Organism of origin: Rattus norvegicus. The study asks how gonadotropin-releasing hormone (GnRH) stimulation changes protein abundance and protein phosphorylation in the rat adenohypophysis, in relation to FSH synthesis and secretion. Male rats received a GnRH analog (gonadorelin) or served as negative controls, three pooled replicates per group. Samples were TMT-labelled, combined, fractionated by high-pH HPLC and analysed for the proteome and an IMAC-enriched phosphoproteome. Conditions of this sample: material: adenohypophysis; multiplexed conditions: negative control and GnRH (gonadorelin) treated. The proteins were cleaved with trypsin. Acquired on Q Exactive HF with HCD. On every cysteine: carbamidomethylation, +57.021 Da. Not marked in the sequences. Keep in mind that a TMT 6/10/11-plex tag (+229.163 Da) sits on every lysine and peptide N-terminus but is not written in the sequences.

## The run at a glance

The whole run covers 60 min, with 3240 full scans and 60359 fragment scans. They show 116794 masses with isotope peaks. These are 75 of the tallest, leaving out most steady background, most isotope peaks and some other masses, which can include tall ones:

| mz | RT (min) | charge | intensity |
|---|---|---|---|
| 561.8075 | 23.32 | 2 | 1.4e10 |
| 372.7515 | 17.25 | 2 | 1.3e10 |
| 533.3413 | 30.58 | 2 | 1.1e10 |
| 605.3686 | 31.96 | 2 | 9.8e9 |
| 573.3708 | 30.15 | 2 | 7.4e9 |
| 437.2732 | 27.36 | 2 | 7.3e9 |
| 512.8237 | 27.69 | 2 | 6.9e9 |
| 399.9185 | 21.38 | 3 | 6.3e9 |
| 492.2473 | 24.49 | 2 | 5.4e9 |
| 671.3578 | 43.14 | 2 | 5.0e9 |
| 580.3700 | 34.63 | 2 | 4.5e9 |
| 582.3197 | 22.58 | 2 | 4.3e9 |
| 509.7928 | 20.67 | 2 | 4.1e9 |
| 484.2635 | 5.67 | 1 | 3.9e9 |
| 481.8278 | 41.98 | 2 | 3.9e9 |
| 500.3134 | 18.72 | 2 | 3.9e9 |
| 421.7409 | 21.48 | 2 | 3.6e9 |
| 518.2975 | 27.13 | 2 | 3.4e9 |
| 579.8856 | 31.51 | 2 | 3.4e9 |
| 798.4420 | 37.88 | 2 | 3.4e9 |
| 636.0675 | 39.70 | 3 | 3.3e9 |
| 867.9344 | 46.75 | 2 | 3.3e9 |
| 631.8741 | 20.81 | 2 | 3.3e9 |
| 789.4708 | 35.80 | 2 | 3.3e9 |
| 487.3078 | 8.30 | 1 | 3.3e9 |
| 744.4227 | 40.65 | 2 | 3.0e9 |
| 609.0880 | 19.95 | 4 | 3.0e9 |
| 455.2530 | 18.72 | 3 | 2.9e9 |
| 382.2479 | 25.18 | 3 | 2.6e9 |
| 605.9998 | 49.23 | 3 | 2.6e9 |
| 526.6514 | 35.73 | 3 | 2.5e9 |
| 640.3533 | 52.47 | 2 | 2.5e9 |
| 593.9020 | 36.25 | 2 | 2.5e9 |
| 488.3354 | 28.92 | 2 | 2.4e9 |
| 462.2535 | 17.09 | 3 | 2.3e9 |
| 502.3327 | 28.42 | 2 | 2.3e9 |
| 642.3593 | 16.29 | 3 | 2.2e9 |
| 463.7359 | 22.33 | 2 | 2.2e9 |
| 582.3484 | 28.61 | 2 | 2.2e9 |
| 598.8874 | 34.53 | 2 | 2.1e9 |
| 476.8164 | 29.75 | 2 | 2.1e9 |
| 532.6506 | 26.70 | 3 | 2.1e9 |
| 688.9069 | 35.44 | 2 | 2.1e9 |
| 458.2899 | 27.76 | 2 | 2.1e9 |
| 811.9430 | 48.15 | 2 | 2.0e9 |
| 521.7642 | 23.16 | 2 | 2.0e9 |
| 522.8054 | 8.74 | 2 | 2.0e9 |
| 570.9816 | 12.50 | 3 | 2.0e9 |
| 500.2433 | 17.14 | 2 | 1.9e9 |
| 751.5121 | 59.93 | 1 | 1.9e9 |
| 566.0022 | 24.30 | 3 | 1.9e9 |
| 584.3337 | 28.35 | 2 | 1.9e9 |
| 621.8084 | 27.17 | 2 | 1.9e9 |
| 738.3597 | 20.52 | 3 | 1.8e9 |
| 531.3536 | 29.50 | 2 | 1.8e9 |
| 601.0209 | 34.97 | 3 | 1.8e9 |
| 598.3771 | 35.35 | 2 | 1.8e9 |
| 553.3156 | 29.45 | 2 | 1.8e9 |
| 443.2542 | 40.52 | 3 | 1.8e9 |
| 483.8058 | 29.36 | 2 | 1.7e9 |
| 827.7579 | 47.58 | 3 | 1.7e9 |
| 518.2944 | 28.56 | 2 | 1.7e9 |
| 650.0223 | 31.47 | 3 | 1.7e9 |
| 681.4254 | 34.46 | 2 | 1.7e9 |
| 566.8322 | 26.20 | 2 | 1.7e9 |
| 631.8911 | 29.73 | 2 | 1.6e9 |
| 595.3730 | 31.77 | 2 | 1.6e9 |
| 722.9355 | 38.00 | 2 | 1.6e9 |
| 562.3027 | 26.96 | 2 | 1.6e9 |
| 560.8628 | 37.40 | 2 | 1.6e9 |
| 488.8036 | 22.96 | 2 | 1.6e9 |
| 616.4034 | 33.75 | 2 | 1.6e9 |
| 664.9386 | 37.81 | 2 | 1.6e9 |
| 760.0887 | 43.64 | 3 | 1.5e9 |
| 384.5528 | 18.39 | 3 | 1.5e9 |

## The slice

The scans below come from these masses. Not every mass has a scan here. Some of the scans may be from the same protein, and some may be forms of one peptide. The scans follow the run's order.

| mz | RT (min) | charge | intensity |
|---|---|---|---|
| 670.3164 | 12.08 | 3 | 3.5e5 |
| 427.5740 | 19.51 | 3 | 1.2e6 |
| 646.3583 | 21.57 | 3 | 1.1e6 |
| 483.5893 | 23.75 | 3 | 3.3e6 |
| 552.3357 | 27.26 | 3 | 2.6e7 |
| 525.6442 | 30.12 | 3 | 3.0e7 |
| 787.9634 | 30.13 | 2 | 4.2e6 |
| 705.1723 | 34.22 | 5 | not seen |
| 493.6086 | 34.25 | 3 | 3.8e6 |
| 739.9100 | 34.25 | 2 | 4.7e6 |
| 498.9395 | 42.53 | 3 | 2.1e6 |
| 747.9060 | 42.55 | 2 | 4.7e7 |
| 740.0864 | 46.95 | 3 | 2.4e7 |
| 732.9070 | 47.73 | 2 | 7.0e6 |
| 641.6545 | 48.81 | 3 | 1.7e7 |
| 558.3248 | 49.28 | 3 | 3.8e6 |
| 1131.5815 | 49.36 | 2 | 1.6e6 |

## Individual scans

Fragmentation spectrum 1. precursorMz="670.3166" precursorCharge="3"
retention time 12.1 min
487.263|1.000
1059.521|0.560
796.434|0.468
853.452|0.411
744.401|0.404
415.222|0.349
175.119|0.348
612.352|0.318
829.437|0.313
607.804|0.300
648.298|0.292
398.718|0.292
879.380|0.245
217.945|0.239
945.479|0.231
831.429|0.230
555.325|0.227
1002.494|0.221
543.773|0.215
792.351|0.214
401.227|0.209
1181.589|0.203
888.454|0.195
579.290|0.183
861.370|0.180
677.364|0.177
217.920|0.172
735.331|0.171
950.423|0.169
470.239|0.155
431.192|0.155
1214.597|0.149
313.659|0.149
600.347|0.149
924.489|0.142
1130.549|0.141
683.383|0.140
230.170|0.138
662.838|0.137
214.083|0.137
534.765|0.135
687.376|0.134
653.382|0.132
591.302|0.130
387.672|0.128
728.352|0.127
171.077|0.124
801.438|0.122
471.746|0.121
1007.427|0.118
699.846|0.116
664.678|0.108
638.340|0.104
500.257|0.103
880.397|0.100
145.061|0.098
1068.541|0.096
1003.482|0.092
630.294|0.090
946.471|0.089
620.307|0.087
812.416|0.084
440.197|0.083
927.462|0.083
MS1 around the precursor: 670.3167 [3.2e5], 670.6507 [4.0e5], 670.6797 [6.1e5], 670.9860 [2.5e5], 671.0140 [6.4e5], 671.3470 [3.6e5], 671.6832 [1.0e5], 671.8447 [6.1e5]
Labelled peaks:
| m/z | ion |
|---|---|
| 175.119 | y1+ |
| 487.263 | y4+ |
| 600.347 | y5+ |
| 687.376 | y6+ |
| 744.401 | y7+ |
| 831.429 | y8+ |
| 888.454 | y9+ |
| 945.479 | y10+ |
| 1002.494 | y11+ |
| 1059.521 | y12+ |
| 1130.549 | y13+ |
| 648.298 | b5+ |
| 735.331 | b6+ |
| 792.351 | b7+ |
| 879.380 | b8+ |
| 950.423 | b9+ |
| 470.239 | y4-NH3+ |
| 927.462 | y10-H2O+ |
| 630.294 | b5-H2O+ |
| 861.370 | b8-H2O+ |
| 620.307 | a5+ |
| 145.061 | int. GS |
| 230.170 | tag ion |
Possible sequences:
1) GGGSCSGSAGGGGSGSLPSQR - 0.99

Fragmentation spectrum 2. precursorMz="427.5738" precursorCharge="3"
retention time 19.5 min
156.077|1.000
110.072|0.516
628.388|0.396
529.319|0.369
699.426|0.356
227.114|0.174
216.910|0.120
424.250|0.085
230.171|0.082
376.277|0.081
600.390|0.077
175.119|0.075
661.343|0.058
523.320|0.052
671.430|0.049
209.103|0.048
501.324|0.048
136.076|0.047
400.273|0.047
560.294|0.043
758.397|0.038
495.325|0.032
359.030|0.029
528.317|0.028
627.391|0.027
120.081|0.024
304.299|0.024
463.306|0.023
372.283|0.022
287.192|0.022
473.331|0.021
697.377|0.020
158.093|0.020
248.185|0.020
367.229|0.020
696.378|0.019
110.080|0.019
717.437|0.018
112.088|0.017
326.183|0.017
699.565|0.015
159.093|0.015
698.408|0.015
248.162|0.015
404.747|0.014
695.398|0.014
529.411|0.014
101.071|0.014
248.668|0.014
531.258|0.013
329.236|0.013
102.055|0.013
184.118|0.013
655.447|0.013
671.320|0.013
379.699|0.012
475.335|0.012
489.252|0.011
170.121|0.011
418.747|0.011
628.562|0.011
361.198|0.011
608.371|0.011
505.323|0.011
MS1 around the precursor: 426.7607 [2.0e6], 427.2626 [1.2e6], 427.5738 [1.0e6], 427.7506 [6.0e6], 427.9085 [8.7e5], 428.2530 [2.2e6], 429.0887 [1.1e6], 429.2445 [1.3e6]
Labelled peaks:
| m/z | ion |
|---|---|
| 175.119 | y1+ |
| 361.198 | y2+ |
| 489.252 | y3+ |
| 560.294 | y4+ |
| 661.343 | y5+ |
| 758.397 | y6+ |
| 379.699 | y6++ |
| 367.229 | b1+ |
| 184.118 | b1++ |
| 424.250 | b2+ |
| 523.320 | b3+ |
| 158.093 | y1-NH3+ |
| 495.325 | a3+ |
| 101.071 | Q immonium |
| 110.072 | H immonium |
| 112.088 | R-NH3 immonium |
| 159.093 | W immonium |
| 230.171 | tag ion |
Possible sequences:
1) HGVPTAQWR - 0.99

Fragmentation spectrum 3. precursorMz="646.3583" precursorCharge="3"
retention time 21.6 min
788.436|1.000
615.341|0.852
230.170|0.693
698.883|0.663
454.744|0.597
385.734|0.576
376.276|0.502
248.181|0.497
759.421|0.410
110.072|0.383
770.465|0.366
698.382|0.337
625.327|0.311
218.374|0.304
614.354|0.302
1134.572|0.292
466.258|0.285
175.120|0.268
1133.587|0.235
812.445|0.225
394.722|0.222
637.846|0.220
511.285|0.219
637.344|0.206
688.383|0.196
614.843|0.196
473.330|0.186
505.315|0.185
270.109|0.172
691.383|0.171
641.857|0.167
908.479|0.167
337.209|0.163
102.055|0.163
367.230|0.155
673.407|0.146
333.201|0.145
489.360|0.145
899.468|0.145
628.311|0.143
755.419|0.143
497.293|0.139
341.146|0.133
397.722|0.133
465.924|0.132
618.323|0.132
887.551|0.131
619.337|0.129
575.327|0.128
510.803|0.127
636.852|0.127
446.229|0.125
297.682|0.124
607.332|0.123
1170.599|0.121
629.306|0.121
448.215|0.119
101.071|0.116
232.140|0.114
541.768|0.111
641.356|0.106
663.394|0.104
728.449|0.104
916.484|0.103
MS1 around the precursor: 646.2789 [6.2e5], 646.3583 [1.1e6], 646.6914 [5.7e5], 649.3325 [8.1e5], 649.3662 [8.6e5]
Labelled peaks:
| m/z | ion |
|---|---|
| 376.276 | y1+ |
| 505.315 | y2+ |
| 691.383 | y4+ |
| 788.436 | y5+ |
| 394.722 | y5++ |
| 297.682 | b3++ |
| 333.201 | b4++ |
| 397.722 | b5++ |
| 908.479 | b6+ |
| 454.744 | b6++ |
| 511.285 | b7++ |
| 899.468 | y6-NH3+ |
| 446.229 | b6-NH3++ |
| 101.071 | Q immonium |
| 102.055 | E immonium |
| 110.072 | H immonium |
| 230.170 | tag ion |
Possible sequences:
1) IHNAENIQPGEQ(deam)K - 0.98

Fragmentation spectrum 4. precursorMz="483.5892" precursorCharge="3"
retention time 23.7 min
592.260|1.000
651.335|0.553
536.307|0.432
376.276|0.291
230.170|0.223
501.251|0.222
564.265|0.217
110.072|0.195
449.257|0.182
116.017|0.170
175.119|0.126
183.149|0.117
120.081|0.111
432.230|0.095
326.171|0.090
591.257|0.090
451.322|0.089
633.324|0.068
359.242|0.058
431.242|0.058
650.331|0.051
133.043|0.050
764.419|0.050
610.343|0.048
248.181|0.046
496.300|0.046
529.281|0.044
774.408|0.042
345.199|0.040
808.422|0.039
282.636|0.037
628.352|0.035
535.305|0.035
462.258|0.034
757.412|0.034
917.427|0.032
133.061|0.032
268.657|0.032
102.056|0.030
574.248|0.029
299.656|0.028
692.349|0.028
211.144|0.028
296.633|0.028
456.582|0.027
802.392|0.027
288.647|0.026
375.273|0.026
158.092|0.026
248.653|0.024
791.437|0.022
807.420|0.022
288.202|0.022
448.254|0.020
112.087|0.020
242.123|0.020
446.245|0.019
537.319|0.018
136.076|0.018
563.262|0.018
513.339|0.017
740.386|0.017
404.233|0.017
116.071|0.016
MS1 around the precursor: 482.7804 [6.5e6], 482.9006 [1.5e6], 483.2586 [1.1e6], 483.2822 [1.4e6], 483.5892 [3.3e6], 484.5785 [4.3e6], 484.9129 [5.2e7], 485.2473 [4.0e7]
Labelled peaks:
| m/z | ion |
|---|---|
| 175.119 | y1+ |
| 288.202 | y2+ |
| 359.242 | y3+ |
| 496.300 | y4+ |
| 248.653 | y4++ |
| 610.343 | y5+ |
| 757.412 | y6+ |
| 692.349 | b4+ |
| 158.092 | y1-NH3+ |
| 740.386 | y6-NH3+ |
| 529.281 | b3-CH4SO+ |
| 628.352 | b4-CH4SO+ |
| 462.258 | parent-CH4SO+++ |
| 102.056 | E immonium |
| 110.072 | H immonium |
| 112.087 | R-NH3 immonium |
| 120.081 | F immonium |
| 230.170 | tag ion |
Possible sequences:
1) M(ox)ESVFNHAIR - 0.90

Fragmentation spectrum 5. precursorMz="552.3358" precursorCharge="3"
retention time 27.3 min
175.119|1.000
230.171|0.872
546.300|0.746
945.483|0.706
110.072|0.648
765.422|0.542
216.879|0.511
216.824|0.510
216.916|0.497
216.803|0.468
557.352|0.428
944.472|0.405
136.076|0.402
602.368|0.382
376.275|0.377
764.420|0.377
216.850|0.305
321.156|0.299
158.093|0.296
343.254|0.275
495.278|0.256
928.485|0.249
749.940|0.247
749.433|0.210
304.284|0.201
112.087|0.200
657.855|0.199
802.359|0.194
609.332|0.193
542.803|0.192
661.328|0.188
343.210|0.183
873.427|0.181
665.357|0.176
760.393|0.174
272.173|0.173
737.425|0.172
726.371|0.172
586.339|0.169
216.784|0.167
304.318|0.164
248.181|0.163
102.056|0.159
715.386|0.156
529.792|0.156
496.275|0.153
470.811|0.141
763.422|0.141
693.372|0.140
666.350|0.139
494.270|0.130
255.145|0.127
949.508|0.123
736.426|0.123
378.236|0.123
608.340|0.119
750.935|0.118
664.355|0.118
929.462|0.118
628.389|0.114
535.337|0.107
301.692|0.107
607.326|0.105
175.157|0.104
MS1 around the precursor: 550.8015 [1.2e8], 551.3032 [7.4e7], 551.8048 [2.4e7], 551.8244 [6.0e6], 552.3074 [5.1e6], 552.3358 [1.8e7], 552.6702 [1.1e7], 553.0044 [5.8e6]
Labelled peaks:
| m/z | ion |
|---|---|
| 175.119 | y1+ |
| 272.173 | y2+ |
| 470.811 | y6++ |
| 535.337 | y7++ |
| 343.254 | b1+ |
| 586.339 | b3+ |
| 715.386 | b4+ |
| 158.093 | y1-NH3+ |
| 255.145 | y2-NH3+ |
| 102.056 | E immonium |
| 112.087 | R-NH3 immonium |
| 230.171 | tag ion |
Possible sequences:
1) INEETPLKPR - 0.90

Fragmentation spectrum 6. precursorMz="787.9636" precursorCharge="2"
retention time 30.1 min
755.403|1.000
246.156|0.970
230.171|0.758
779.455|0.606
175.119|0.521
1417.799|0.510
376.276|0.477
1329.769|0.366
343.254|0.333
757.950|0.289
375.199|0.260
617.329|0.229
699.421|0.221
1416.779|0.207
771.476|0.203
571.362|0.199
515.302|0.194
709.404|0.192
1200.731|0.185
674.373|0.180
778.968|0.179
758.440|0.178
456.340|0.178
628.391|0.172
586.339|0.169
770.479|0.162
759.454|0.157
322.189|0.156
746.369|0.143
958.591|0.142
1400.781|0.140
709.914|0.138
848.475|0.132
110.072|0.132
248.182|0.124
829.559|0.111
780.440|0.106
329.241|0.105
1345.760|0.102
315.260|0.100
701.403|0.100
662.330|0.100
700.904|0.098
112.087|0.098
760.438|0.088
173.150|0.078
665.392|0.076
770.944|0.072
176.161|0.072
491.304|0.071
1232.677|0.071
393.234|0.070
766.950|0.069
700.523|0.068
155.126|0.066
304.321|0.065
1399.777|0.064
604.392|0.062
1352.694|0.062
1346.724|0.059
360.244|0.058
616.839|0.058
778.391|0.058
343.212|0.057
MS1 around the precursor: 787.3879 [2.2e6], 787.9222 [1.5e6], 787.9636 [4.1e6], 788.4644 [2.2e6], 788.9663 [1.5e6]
Labelled peaks:
| m/z | ion |
|---|---|
| 175.119 | y1+ |
| 246.156 | y2+ |
| 375.199 | y3+ |
| 617.329 | y5+ |
| 746.369 | y6+ |
| 1232.677 | y8+ |
| 616.839 | y8++ |
| 343.254 | b1+ |
| 700.523 | b2+ |
| 829.559 | b3+ |
| 958.591 | b4+ |
| 1200.731 | b6+ |
| 1329.769 | b7+ |
| 665.392 | b7++ |
| 1400.781 | b8+ |
| 700.904 | b8++ |
| 315.260 | a1+ |
| 778.968 | parent-H2O++ |
| 779.455 | parent-NH3++ |
| 112.087 | R-NH3 immonium |
| 230.171 | tag ion |
| 701.403 | b8++ isotope |
Possible sequences:
1) LKEELEEAR - 0.99

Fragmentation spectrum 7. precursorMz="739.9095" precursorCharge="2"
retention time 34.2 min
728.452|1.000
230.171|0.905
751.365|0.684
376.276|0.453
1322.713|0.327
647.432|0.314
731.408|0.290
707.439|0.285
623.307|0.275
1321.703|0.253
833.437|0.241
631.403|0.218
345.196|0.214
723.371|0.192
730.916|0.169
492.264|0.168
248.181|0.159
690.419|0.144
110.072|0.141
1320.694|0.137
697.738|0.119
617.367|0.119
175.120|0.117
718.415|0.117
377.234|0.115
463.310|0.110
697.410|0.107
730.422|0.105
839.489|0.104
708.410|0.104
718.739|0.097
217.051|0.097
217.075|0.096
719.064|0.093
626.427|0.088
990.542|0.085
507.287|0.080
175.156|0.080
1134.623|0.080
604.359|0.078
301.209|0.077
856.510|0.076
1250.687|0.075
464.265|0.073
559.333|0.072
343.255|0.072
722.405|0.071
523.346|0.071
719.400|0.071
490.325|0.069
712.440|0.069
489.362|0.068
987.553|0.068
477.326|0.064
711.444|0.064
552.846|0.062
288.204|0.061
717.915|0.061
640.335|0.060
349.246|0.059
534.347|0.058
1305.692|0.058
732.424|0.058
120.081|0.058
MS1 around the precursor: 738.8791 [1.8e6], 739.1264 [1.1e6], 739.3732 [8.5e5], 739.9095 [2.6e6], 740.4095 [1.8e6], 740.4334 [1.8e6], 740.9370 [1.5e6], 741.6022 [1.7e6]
Labelled peaks:
| m/z | ion |
|---|---|
| 376.276 | y1+ |
| 463.310 | y2+ |
| 534.347 | y3+ |
| 631.403 | y4+ |
| 728.452 | y5+ |
| 856.510 | y6+ |
| 987.553 | y7+ |
| 1134.623 | y8+ |
| 345.196 | b1+ |
| 492.264 | b2+ |
| 623.307 | b3+ |
| 751.365 | b4+ |
| 839.489 | y6-NH3+ |
| 464.265 | a2+ |
| 723.371 | a4+ |
| 120.081 | F immonium |
| 230.171 | tag ion |
Possible sequences:
1) DFMQPPASK - 0.99

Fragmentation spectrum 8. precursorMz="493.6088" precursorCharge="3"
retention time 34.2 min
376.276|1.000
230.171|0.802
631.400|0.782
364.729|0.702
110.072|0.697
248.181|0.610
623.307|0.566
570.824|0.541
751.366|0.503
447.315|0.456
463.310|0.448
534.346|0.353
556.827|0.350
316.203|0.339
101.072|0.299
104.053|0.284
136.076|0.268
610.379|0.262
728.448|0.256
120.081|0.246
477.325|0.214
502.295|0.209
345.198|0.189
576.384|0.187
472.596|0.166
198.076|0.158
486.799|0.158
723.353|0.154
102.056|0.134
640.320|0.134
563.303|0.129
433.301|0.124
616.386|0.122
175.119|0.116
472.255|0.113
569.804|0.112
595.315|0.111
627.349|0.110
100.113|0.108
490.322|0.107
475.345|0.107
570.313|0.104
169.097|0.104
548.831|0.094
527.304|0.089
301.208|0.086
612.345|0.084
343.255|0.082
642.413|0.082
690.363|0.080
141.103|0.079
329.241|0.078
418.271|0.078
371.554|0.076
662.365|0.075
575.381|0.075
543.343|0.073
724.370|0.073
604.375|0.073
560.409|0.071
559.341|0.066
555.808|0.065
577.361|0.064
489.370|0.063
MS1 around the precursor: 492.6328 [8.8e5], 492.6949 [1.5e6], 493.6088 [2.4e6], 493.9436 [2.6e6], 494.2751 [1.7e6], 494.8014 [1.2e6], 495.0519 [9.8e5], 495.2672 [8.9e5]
The same neutral mass as scan 7, in a different charge state and at about the same time. Shared peaks include that scan's b1+, b3+, b4+, y1+, y2+, y3+, y4+ and y5+.
Labelled peaks:
| m/z | ion |
|---|---|
| 376.276 | y1+ |
| 463.310 | y2+ |
| 534.346 | y3+ |
| 631.400 | y4+ |
| 316.203 | y4++ |
| 728.448 | y5+ |
| 364.729 | y5++ |
| 345.198 | b1+ |
| 623.307 | b3+ |
| 751.366 | b4+ |
| 595.315 | a3+ |
| 101.072 | Q immonium |
| 104.053 | M immonium |
| 120.081 | F immonium |
| 230.171 | tag ion |
Possible sequences:
1) DFMQPPASK - 0.99

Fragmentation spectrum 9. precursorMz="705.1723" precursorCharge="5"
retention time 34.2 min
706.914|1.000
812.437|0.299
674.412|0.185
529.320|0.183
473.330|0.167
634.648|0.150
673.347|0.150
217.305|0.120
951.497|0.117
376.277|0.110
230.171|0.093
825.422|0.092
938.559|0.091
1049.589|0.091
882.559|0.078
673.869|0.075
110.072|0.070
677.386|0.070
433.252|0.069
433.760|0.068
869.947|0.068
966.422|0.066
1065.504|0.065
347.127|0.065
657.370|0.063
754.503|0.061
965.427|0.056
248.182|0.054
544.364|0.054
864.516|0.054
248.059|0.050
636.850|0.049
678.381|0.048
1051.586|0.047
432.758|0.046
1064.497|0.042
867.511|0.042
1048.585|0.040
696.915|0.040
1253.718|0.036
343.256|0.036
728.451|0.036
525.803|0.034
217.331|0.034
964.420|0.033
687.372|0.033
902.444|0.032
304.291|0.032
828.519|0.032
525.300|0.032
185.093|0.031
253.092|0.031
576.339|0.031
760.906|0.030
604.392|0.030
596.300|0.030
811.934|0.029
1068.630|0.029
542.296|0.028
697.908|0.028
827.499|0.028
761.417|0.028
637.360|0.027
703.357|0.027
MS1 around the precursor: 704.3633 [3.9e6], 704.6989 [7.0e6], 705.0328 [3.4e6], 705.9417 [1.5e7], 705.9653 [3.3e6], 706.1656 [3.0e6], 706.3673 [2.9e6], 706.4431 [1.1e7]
Labelled peaks: nothing assigned
Possible sequences: none found
Seems to contain ions of: LADQPLAPK [z=2] - y1+ 376.277, y2+ 473.330, b3+ 529.320, y3+ 544.364, y5+ 754.503, b6+ 867.511, y6+ 882.559, y8+ 1068.630

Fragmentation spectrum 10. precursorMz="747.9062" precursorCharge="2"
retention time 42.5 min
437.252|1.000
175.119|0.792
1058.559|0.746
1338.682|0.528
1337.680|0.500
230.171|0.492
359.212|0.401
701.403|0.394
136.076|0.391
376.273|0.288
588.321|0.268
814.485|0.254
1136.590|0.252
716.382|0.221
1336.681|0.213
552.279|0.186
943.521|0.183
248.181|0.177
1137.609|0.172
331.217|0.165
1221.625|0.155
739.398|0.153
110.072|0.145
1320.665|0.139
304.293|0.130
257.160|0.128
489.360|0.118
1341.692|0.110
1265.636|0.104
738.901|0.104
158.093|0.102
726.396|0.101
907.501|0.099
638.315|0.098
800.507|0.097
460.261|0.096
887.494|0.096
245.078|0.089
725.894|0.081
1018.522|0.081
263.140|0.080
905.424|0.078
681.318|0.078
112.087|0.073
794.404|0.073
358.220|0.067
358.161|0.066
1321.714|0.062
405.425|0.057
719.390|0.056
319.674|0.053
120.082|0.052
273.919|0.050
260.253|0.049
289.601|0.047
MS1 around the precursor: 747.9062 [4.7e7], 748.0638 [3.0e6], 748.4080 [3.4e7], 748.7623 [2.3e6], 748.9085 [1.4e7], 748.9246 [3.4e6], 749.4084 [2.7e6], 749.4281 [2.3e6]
Labelled peaks:
| m/z | ion |
|---|---|
| 175.119 | y1+ |
| 437.252 | y3+ |
| 552.279 | y4+ |
| 681.318 | y5+ |
| 794.404 | y6+ |
| 907.501 | y7+ |
| 1136.590 | y9+ |
| 359.212 | b1+ |
| 460.261 | b2+ |
| 588.321 | b3+ |
| 701.403 | b4+ |
| 814.485 | b5+ |
| 943.521 | b6+ |
| 1058.559 | b7+ |
| 1221.625 | b8+ |
| 158.093 | y1-NH3+ |
| 257.160 | y2-NH3+ |
| 1018.522 | y8-NH3+ |
| 331.217 | a1+ |
| 738.901 | parent-H2O++ |
| 739.398 | parent-NH3++ |
| 245.078 | int. ED |
| 263.140 | int. YV |
| 358.161 | int. LED |
| 112.087 | R-NH3 immonium |
| 136.076 | Y immonium |
| 230.171 | tag ion |
Possible sequences:
1) ETQLLEDYVR - 0.99

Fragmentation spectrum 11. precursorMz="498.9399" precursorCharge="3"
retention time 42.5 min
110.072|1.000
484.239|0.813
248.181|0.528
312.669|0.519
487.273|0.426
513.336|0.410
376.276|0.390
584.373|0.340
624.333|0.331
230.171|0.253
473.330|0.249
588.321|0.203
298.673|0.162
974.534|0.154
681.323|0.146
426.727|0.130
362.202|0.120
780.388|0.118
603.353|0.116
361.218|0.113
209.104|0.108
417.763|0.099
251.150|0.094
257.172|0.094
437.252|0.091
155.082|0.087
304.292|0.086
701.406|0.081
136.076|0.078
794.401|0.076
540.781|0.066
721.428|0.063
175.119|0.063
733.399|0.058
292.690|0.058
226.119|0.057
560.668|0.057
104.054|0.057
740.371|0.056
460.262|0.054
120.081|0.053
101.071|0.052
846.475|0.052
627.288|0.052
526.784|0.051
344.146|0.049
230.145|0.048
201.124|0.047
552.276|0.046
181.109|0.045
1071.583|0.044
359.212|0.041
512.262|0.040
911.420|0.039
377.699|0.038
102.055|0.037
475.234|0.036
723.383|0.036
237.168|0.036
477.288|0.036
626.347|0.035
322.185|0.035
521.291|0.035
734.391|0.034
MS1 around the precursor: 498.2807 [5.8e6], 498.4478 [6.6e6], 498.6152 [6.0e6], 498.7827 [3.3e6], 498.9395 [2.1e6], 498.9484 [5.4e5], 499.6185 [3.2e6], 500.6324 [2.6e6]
Same neutral mass as scan 10, at another charge and at about the same time. Recurring here: scan 10's b2+, b3+, b4+, y1+, y3+, y4+, y5+ and y6+.
Labelled peaks:
| m/z | ion |
|---|---|
| 175.119 | y1+ |
| 437.252 | y3+ |
| 552.276 | y4+ |
| 681.323 | y5+ |
| 794.401 | y6+ |
| 359.212 | b1+ |
| 460.262 | b2+ |
| 588.321 | b3+ |
| 701.406 | b4+ |
| 101.071 | Q immonium |
| 102.055 | E immonium |
| 136.076 | Y immonium |
| 230.171 | tag ion |
Possible sequences:
1) ETQLLEDYVR - 0.90

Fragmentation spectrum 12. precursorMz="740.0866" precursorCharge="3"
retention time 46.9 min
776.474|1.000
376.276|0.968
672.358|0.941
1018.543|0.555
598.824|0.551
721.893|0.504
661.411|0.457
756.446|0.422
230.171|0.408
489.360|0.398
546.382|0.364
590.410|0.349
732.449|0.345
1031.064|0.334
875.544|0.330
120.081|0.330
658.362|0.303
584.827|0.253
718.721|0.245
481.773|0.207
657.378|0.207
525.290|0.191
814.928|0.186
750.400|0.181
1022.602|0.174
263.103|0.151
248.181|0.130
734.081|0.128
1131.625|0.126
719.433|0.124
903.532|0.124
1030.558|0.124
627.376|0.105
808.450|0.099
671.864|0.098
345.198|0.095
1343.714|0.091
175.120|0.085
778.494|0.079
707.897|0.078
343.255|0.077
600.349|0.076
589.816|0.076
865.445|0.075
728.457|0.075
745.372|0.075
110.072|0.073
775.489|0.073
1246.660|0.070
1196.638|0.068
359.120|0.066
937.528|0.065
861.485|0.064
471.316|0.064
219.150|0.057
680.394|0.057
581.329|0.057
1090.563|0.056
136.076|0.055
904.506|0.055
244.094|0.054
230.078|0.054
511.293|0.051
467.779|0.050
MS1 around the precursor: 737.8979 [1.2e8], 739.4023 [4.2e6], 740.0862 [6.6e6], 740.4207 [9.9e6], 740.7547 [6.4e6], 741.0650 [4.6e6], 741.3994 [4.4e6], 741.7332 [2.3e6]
Labelled peaks:
| m/z | ion |
|---|---|
| 376.276 | y1+ |
| 489.360 | y2+ |
| 590.410 | y3+ |
| 776.474 | y5+ |
| 875.544 | y6+ |
| 1022.602 | y7+ |
| 937.528 | y12++ |
| 345.198 | b1+ |
| 481.773 | b4++ |
| 525.290 | b5++ |
| 1196.638 | b6+ |
| 598.824 | b6++ |
| 1343.714 | b7+ |
| 672.358 | b7++ |
| 721.893 | b8++ |
| 750.400 | b9++ |
| 814.928 | b10++ |
| 865.445 | b11++ |
| 589.816 | b6-H2O++ |
| 734.081 | parent-H2O+++ |
| 120.081 | F immonium |
| 230.171 | tag ion |
Possible sequences:
1) DKMESFFVGETLK - 0.99

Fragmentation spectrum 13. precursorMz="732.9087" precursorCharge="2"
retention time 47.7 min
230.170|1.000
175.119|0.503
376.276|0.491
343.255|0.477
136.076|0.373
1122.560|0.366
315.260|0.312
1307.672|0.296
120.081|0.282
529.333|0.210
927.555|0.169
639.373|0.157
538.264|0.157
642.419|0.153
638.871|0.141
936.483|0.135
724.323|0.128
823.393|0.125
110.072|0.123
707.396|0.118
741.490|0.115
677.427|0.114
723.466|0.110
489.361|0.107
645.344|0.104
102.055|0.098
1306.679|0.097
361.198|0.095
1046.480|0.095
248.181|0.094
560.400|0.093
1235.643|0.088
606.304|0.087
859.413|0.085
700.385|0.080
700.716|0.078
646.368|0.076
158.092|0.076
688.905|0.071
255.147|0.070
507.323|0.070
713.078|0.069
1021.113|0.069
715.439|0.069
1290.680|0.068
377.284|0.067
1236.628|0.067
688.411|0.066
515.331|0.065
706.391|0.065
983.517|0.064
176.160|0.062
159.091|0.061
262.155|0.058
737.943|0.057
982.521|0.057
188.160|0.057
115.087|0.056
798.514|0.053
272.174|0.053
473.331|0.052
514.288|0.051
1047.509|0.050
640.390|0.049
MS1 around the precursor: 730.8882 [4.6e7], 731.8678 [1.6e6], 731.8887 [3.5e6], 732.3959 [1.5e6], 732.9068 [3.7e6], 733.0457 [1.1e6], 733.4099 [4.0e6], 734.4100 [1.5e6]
Labelled peaks:
| m/z | ion |
|---|---|
| 175.119 | y1+ |
| 538.264 | y4+ |
| 724.323 | y6+ |
| 823.393 | y7+ |
| 936.483 | y8+ |
| 1122.560 | y9+ |
| 343.255 | b1+ |
| 529.333 | b2+ |
| 642.419 | b3+ |
| 741.490 | b4+ |
| 798.514 | b5+ |
| 927.555 | b6+ |
| 1290.680 | b9+ |
| 158.092 | y1-NH3+ |
| 723.466 | b4-H2O+ |
| 315.260 | a1+ |
| 102.055 | E immonium |
| 136.076 | Y immonium |
| 159.091 | W immonium |
| 230.170 | tag ion |
Possible sequences:
1) IWIVGEYAER - 0.99

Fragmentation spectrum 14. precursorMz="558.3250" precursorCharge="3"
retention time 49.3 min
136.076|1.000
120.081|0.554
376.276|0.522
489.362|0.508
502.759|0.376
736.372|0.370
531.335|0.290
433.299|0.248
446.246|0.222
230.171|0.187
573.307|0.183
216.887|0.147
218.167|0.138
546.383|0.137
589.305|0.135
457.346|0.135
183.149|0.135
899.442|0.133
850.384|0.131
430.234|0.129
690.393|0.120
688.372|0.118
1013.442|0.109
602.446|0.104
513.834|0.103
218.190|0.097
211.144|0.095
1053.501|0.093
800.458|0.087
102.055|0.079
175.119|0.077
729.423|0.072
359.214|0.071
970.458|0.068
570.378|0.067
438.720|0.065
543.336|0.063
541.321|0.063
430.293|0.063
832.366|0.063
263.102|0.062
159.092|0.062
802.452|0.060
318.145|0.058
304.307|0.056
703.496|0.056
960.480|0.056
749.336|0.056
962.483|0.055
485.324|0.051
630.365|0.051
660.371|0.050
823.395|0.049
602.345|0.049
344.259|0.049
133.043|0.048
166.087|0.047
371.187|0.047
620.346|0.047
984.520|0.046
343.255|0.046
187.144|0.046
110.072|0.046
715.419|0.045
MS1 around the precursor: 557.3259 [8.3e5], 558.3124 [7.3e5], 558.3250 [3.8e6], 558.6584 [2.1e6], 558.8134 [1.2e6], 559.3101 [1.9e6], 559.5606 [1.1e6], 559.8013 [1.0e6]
Labelled peaks:
| m/z | ion |
|---|---|
| 376.276 | y1+ |
| 489.362 | y2+ |
| 602.446 | y3+ |
| 703.496 | y4+ |
| 573.307 | b3+ |
| 736.372 | b4+ |
| 899.442 | b5+ |
| 970.458 | b6+ |
| 1053.501 | b7-H2O+ |
| 430.293 | a2+ |
| 136.076 | Y immonium |
| 230.171 | tag ion |
Possible sequences:
1) DLDYYATLLK - 0.99

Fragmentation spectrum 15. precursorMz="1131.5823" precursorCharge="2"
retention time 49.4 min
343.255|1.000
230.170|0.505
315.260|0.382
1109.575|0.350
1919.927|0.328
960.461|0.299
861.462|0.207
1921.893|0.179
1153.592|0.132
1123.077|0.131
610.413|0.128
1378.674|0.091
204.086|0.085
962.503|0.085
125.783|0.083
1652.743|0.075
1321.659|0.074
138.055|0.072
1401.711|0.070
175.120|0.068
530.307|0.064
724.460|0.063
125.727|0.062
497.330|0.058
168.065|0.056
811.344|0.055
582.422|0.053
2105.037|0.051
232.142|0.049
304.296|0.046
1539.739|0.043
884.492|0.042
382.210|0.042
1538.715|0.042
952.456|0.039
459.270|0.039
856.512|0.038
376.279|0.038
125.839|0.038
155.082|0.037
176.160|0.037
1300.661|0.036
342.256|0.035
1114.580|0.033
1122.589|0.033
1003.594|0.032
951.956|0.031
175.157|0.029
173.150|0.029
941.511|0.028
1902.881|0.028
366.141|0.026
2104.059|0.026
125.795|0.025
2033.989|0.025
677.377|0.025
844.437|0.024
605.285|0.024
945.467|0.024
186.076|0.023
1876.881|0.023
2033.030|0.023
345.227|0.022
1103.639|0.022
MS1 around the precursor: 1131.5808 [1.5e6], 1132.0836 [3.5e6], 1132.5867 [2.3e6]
Labelled peaks:
| m/z | ion |
|---|---|
| 175.120 | y1+ |
| 232.142 | y2+ |
| 345.227 | y3+ |
| 459.270 | y4+ |
| 530.307 | y5+ |
| 677.377 | y6+ |
| 861.462 | y8+ |
| 962.503 | y9+ |
| 1109.575 | y10+ |
| 1321.659 | y12+ |
| 1378.674 | y13+ |
| 1538.715 | y14+ |
| 1652.743 | y15+ |
| 1919.927 | y18+ |
| 960.461 | y18++ |
| 343.255 | b1+ |
| 497.330 | b3+ |
| 610.413 | b4+ |
| 724.460 | b5+ |
| 884.492 | b6+ |
| 941.511 | b7+ |
| 1153.592 | b9+ |
| 1300.661 | b10+ |
| 1401.711 | b11+ |
| 844.437 | y8-NH3+ |
| 1902.881 | y18-NH3+ |
| 951.956 | y18-NH3++ |
| 315.260 | a1+ |
| 582.422 | a4+ |
| 1122.589 | parent-H2O++ |
| 1123.077 | parent-NH3++ |
| 155.082 | int. PG |
| 382.210 | int. PGIN |
| 230.170 | tag ion |
| 952.456 | y18-NH3++ isotope |
Possible sequences:
1) LPGINCGPDFTPSFANLGR - 0.99

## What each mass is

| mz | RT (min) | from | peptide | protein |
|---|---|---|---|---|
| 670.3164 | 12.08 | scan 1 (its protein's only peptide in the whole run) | GGGSCSGSAGGGGSGSLPSQR | Casc3 (rests on one peptide) |
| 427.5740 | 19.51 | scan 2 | HGVPTAQWR | Gart |
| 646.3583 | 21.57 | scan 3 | IHNAENIQPGEQ(deam)K | Eif4g1 |
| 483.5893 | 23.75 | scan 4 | M(ox)ESVFNHAIR | a variant or close relative of Cyfip2 |
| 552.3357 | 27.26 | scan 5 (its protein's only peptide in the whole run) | INEETPLKPR | Ganc (rests on one peptide) |
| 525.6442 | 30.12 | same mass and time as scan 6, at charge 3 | LKEELEEAR | Eif4g1 |
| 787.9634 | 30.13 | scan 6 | LKEELEEAR | Eif4g1 |
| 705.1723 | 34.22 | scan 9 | unknown | - |
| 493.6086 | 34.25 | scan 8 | DFMQPPASK | Mon2 |
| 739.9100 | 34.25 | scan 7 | DFMQPPASK | Mon2 |
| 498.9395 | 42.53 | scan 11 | ETQLLEDYVR | Man1b1 |
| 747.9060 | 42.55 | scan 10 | ETQLLEDYVR | Man1b1 |
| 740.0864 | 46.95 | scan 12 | DKMESFFVGETLK | Man1b1 |
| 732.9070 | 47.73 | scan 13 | IWIVGEYAER | Ap1b1 (or a close relative) |
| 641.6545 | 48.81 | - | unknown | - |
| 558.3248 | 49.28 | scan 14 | DLDYYATLLK | Ap1b1 |
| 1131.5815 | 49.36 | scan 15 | LPGINCGPDFTPSFANLGR | Eif4g1 |

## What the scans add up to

- Scans 3, 6 and 15: 3 peptides of Eukaryotic translation initiation factor 4 gamma 1 (Eif4g1, D3ZU13). These scans cover residues 583-595, 659-677 and 883-891 of its 1599 residues.
- Scans 10, 11 and 12: 2 peptides of Endoplasmic reticulum mannosyl-oligosaccharide 1,2-alpha-mannosidase (Man1b1, B2GUY0). These scans cover residues 438-447 and 612-624 of its 657 residues.
- Scans 13 and 14: 2 peptides of AP-1 complex subunit beta-1 (Ap1b1, P52303). These scans cover residues 273-282 and 449-458 of its 949 residues. 1 of the peptides could also come from a close relative.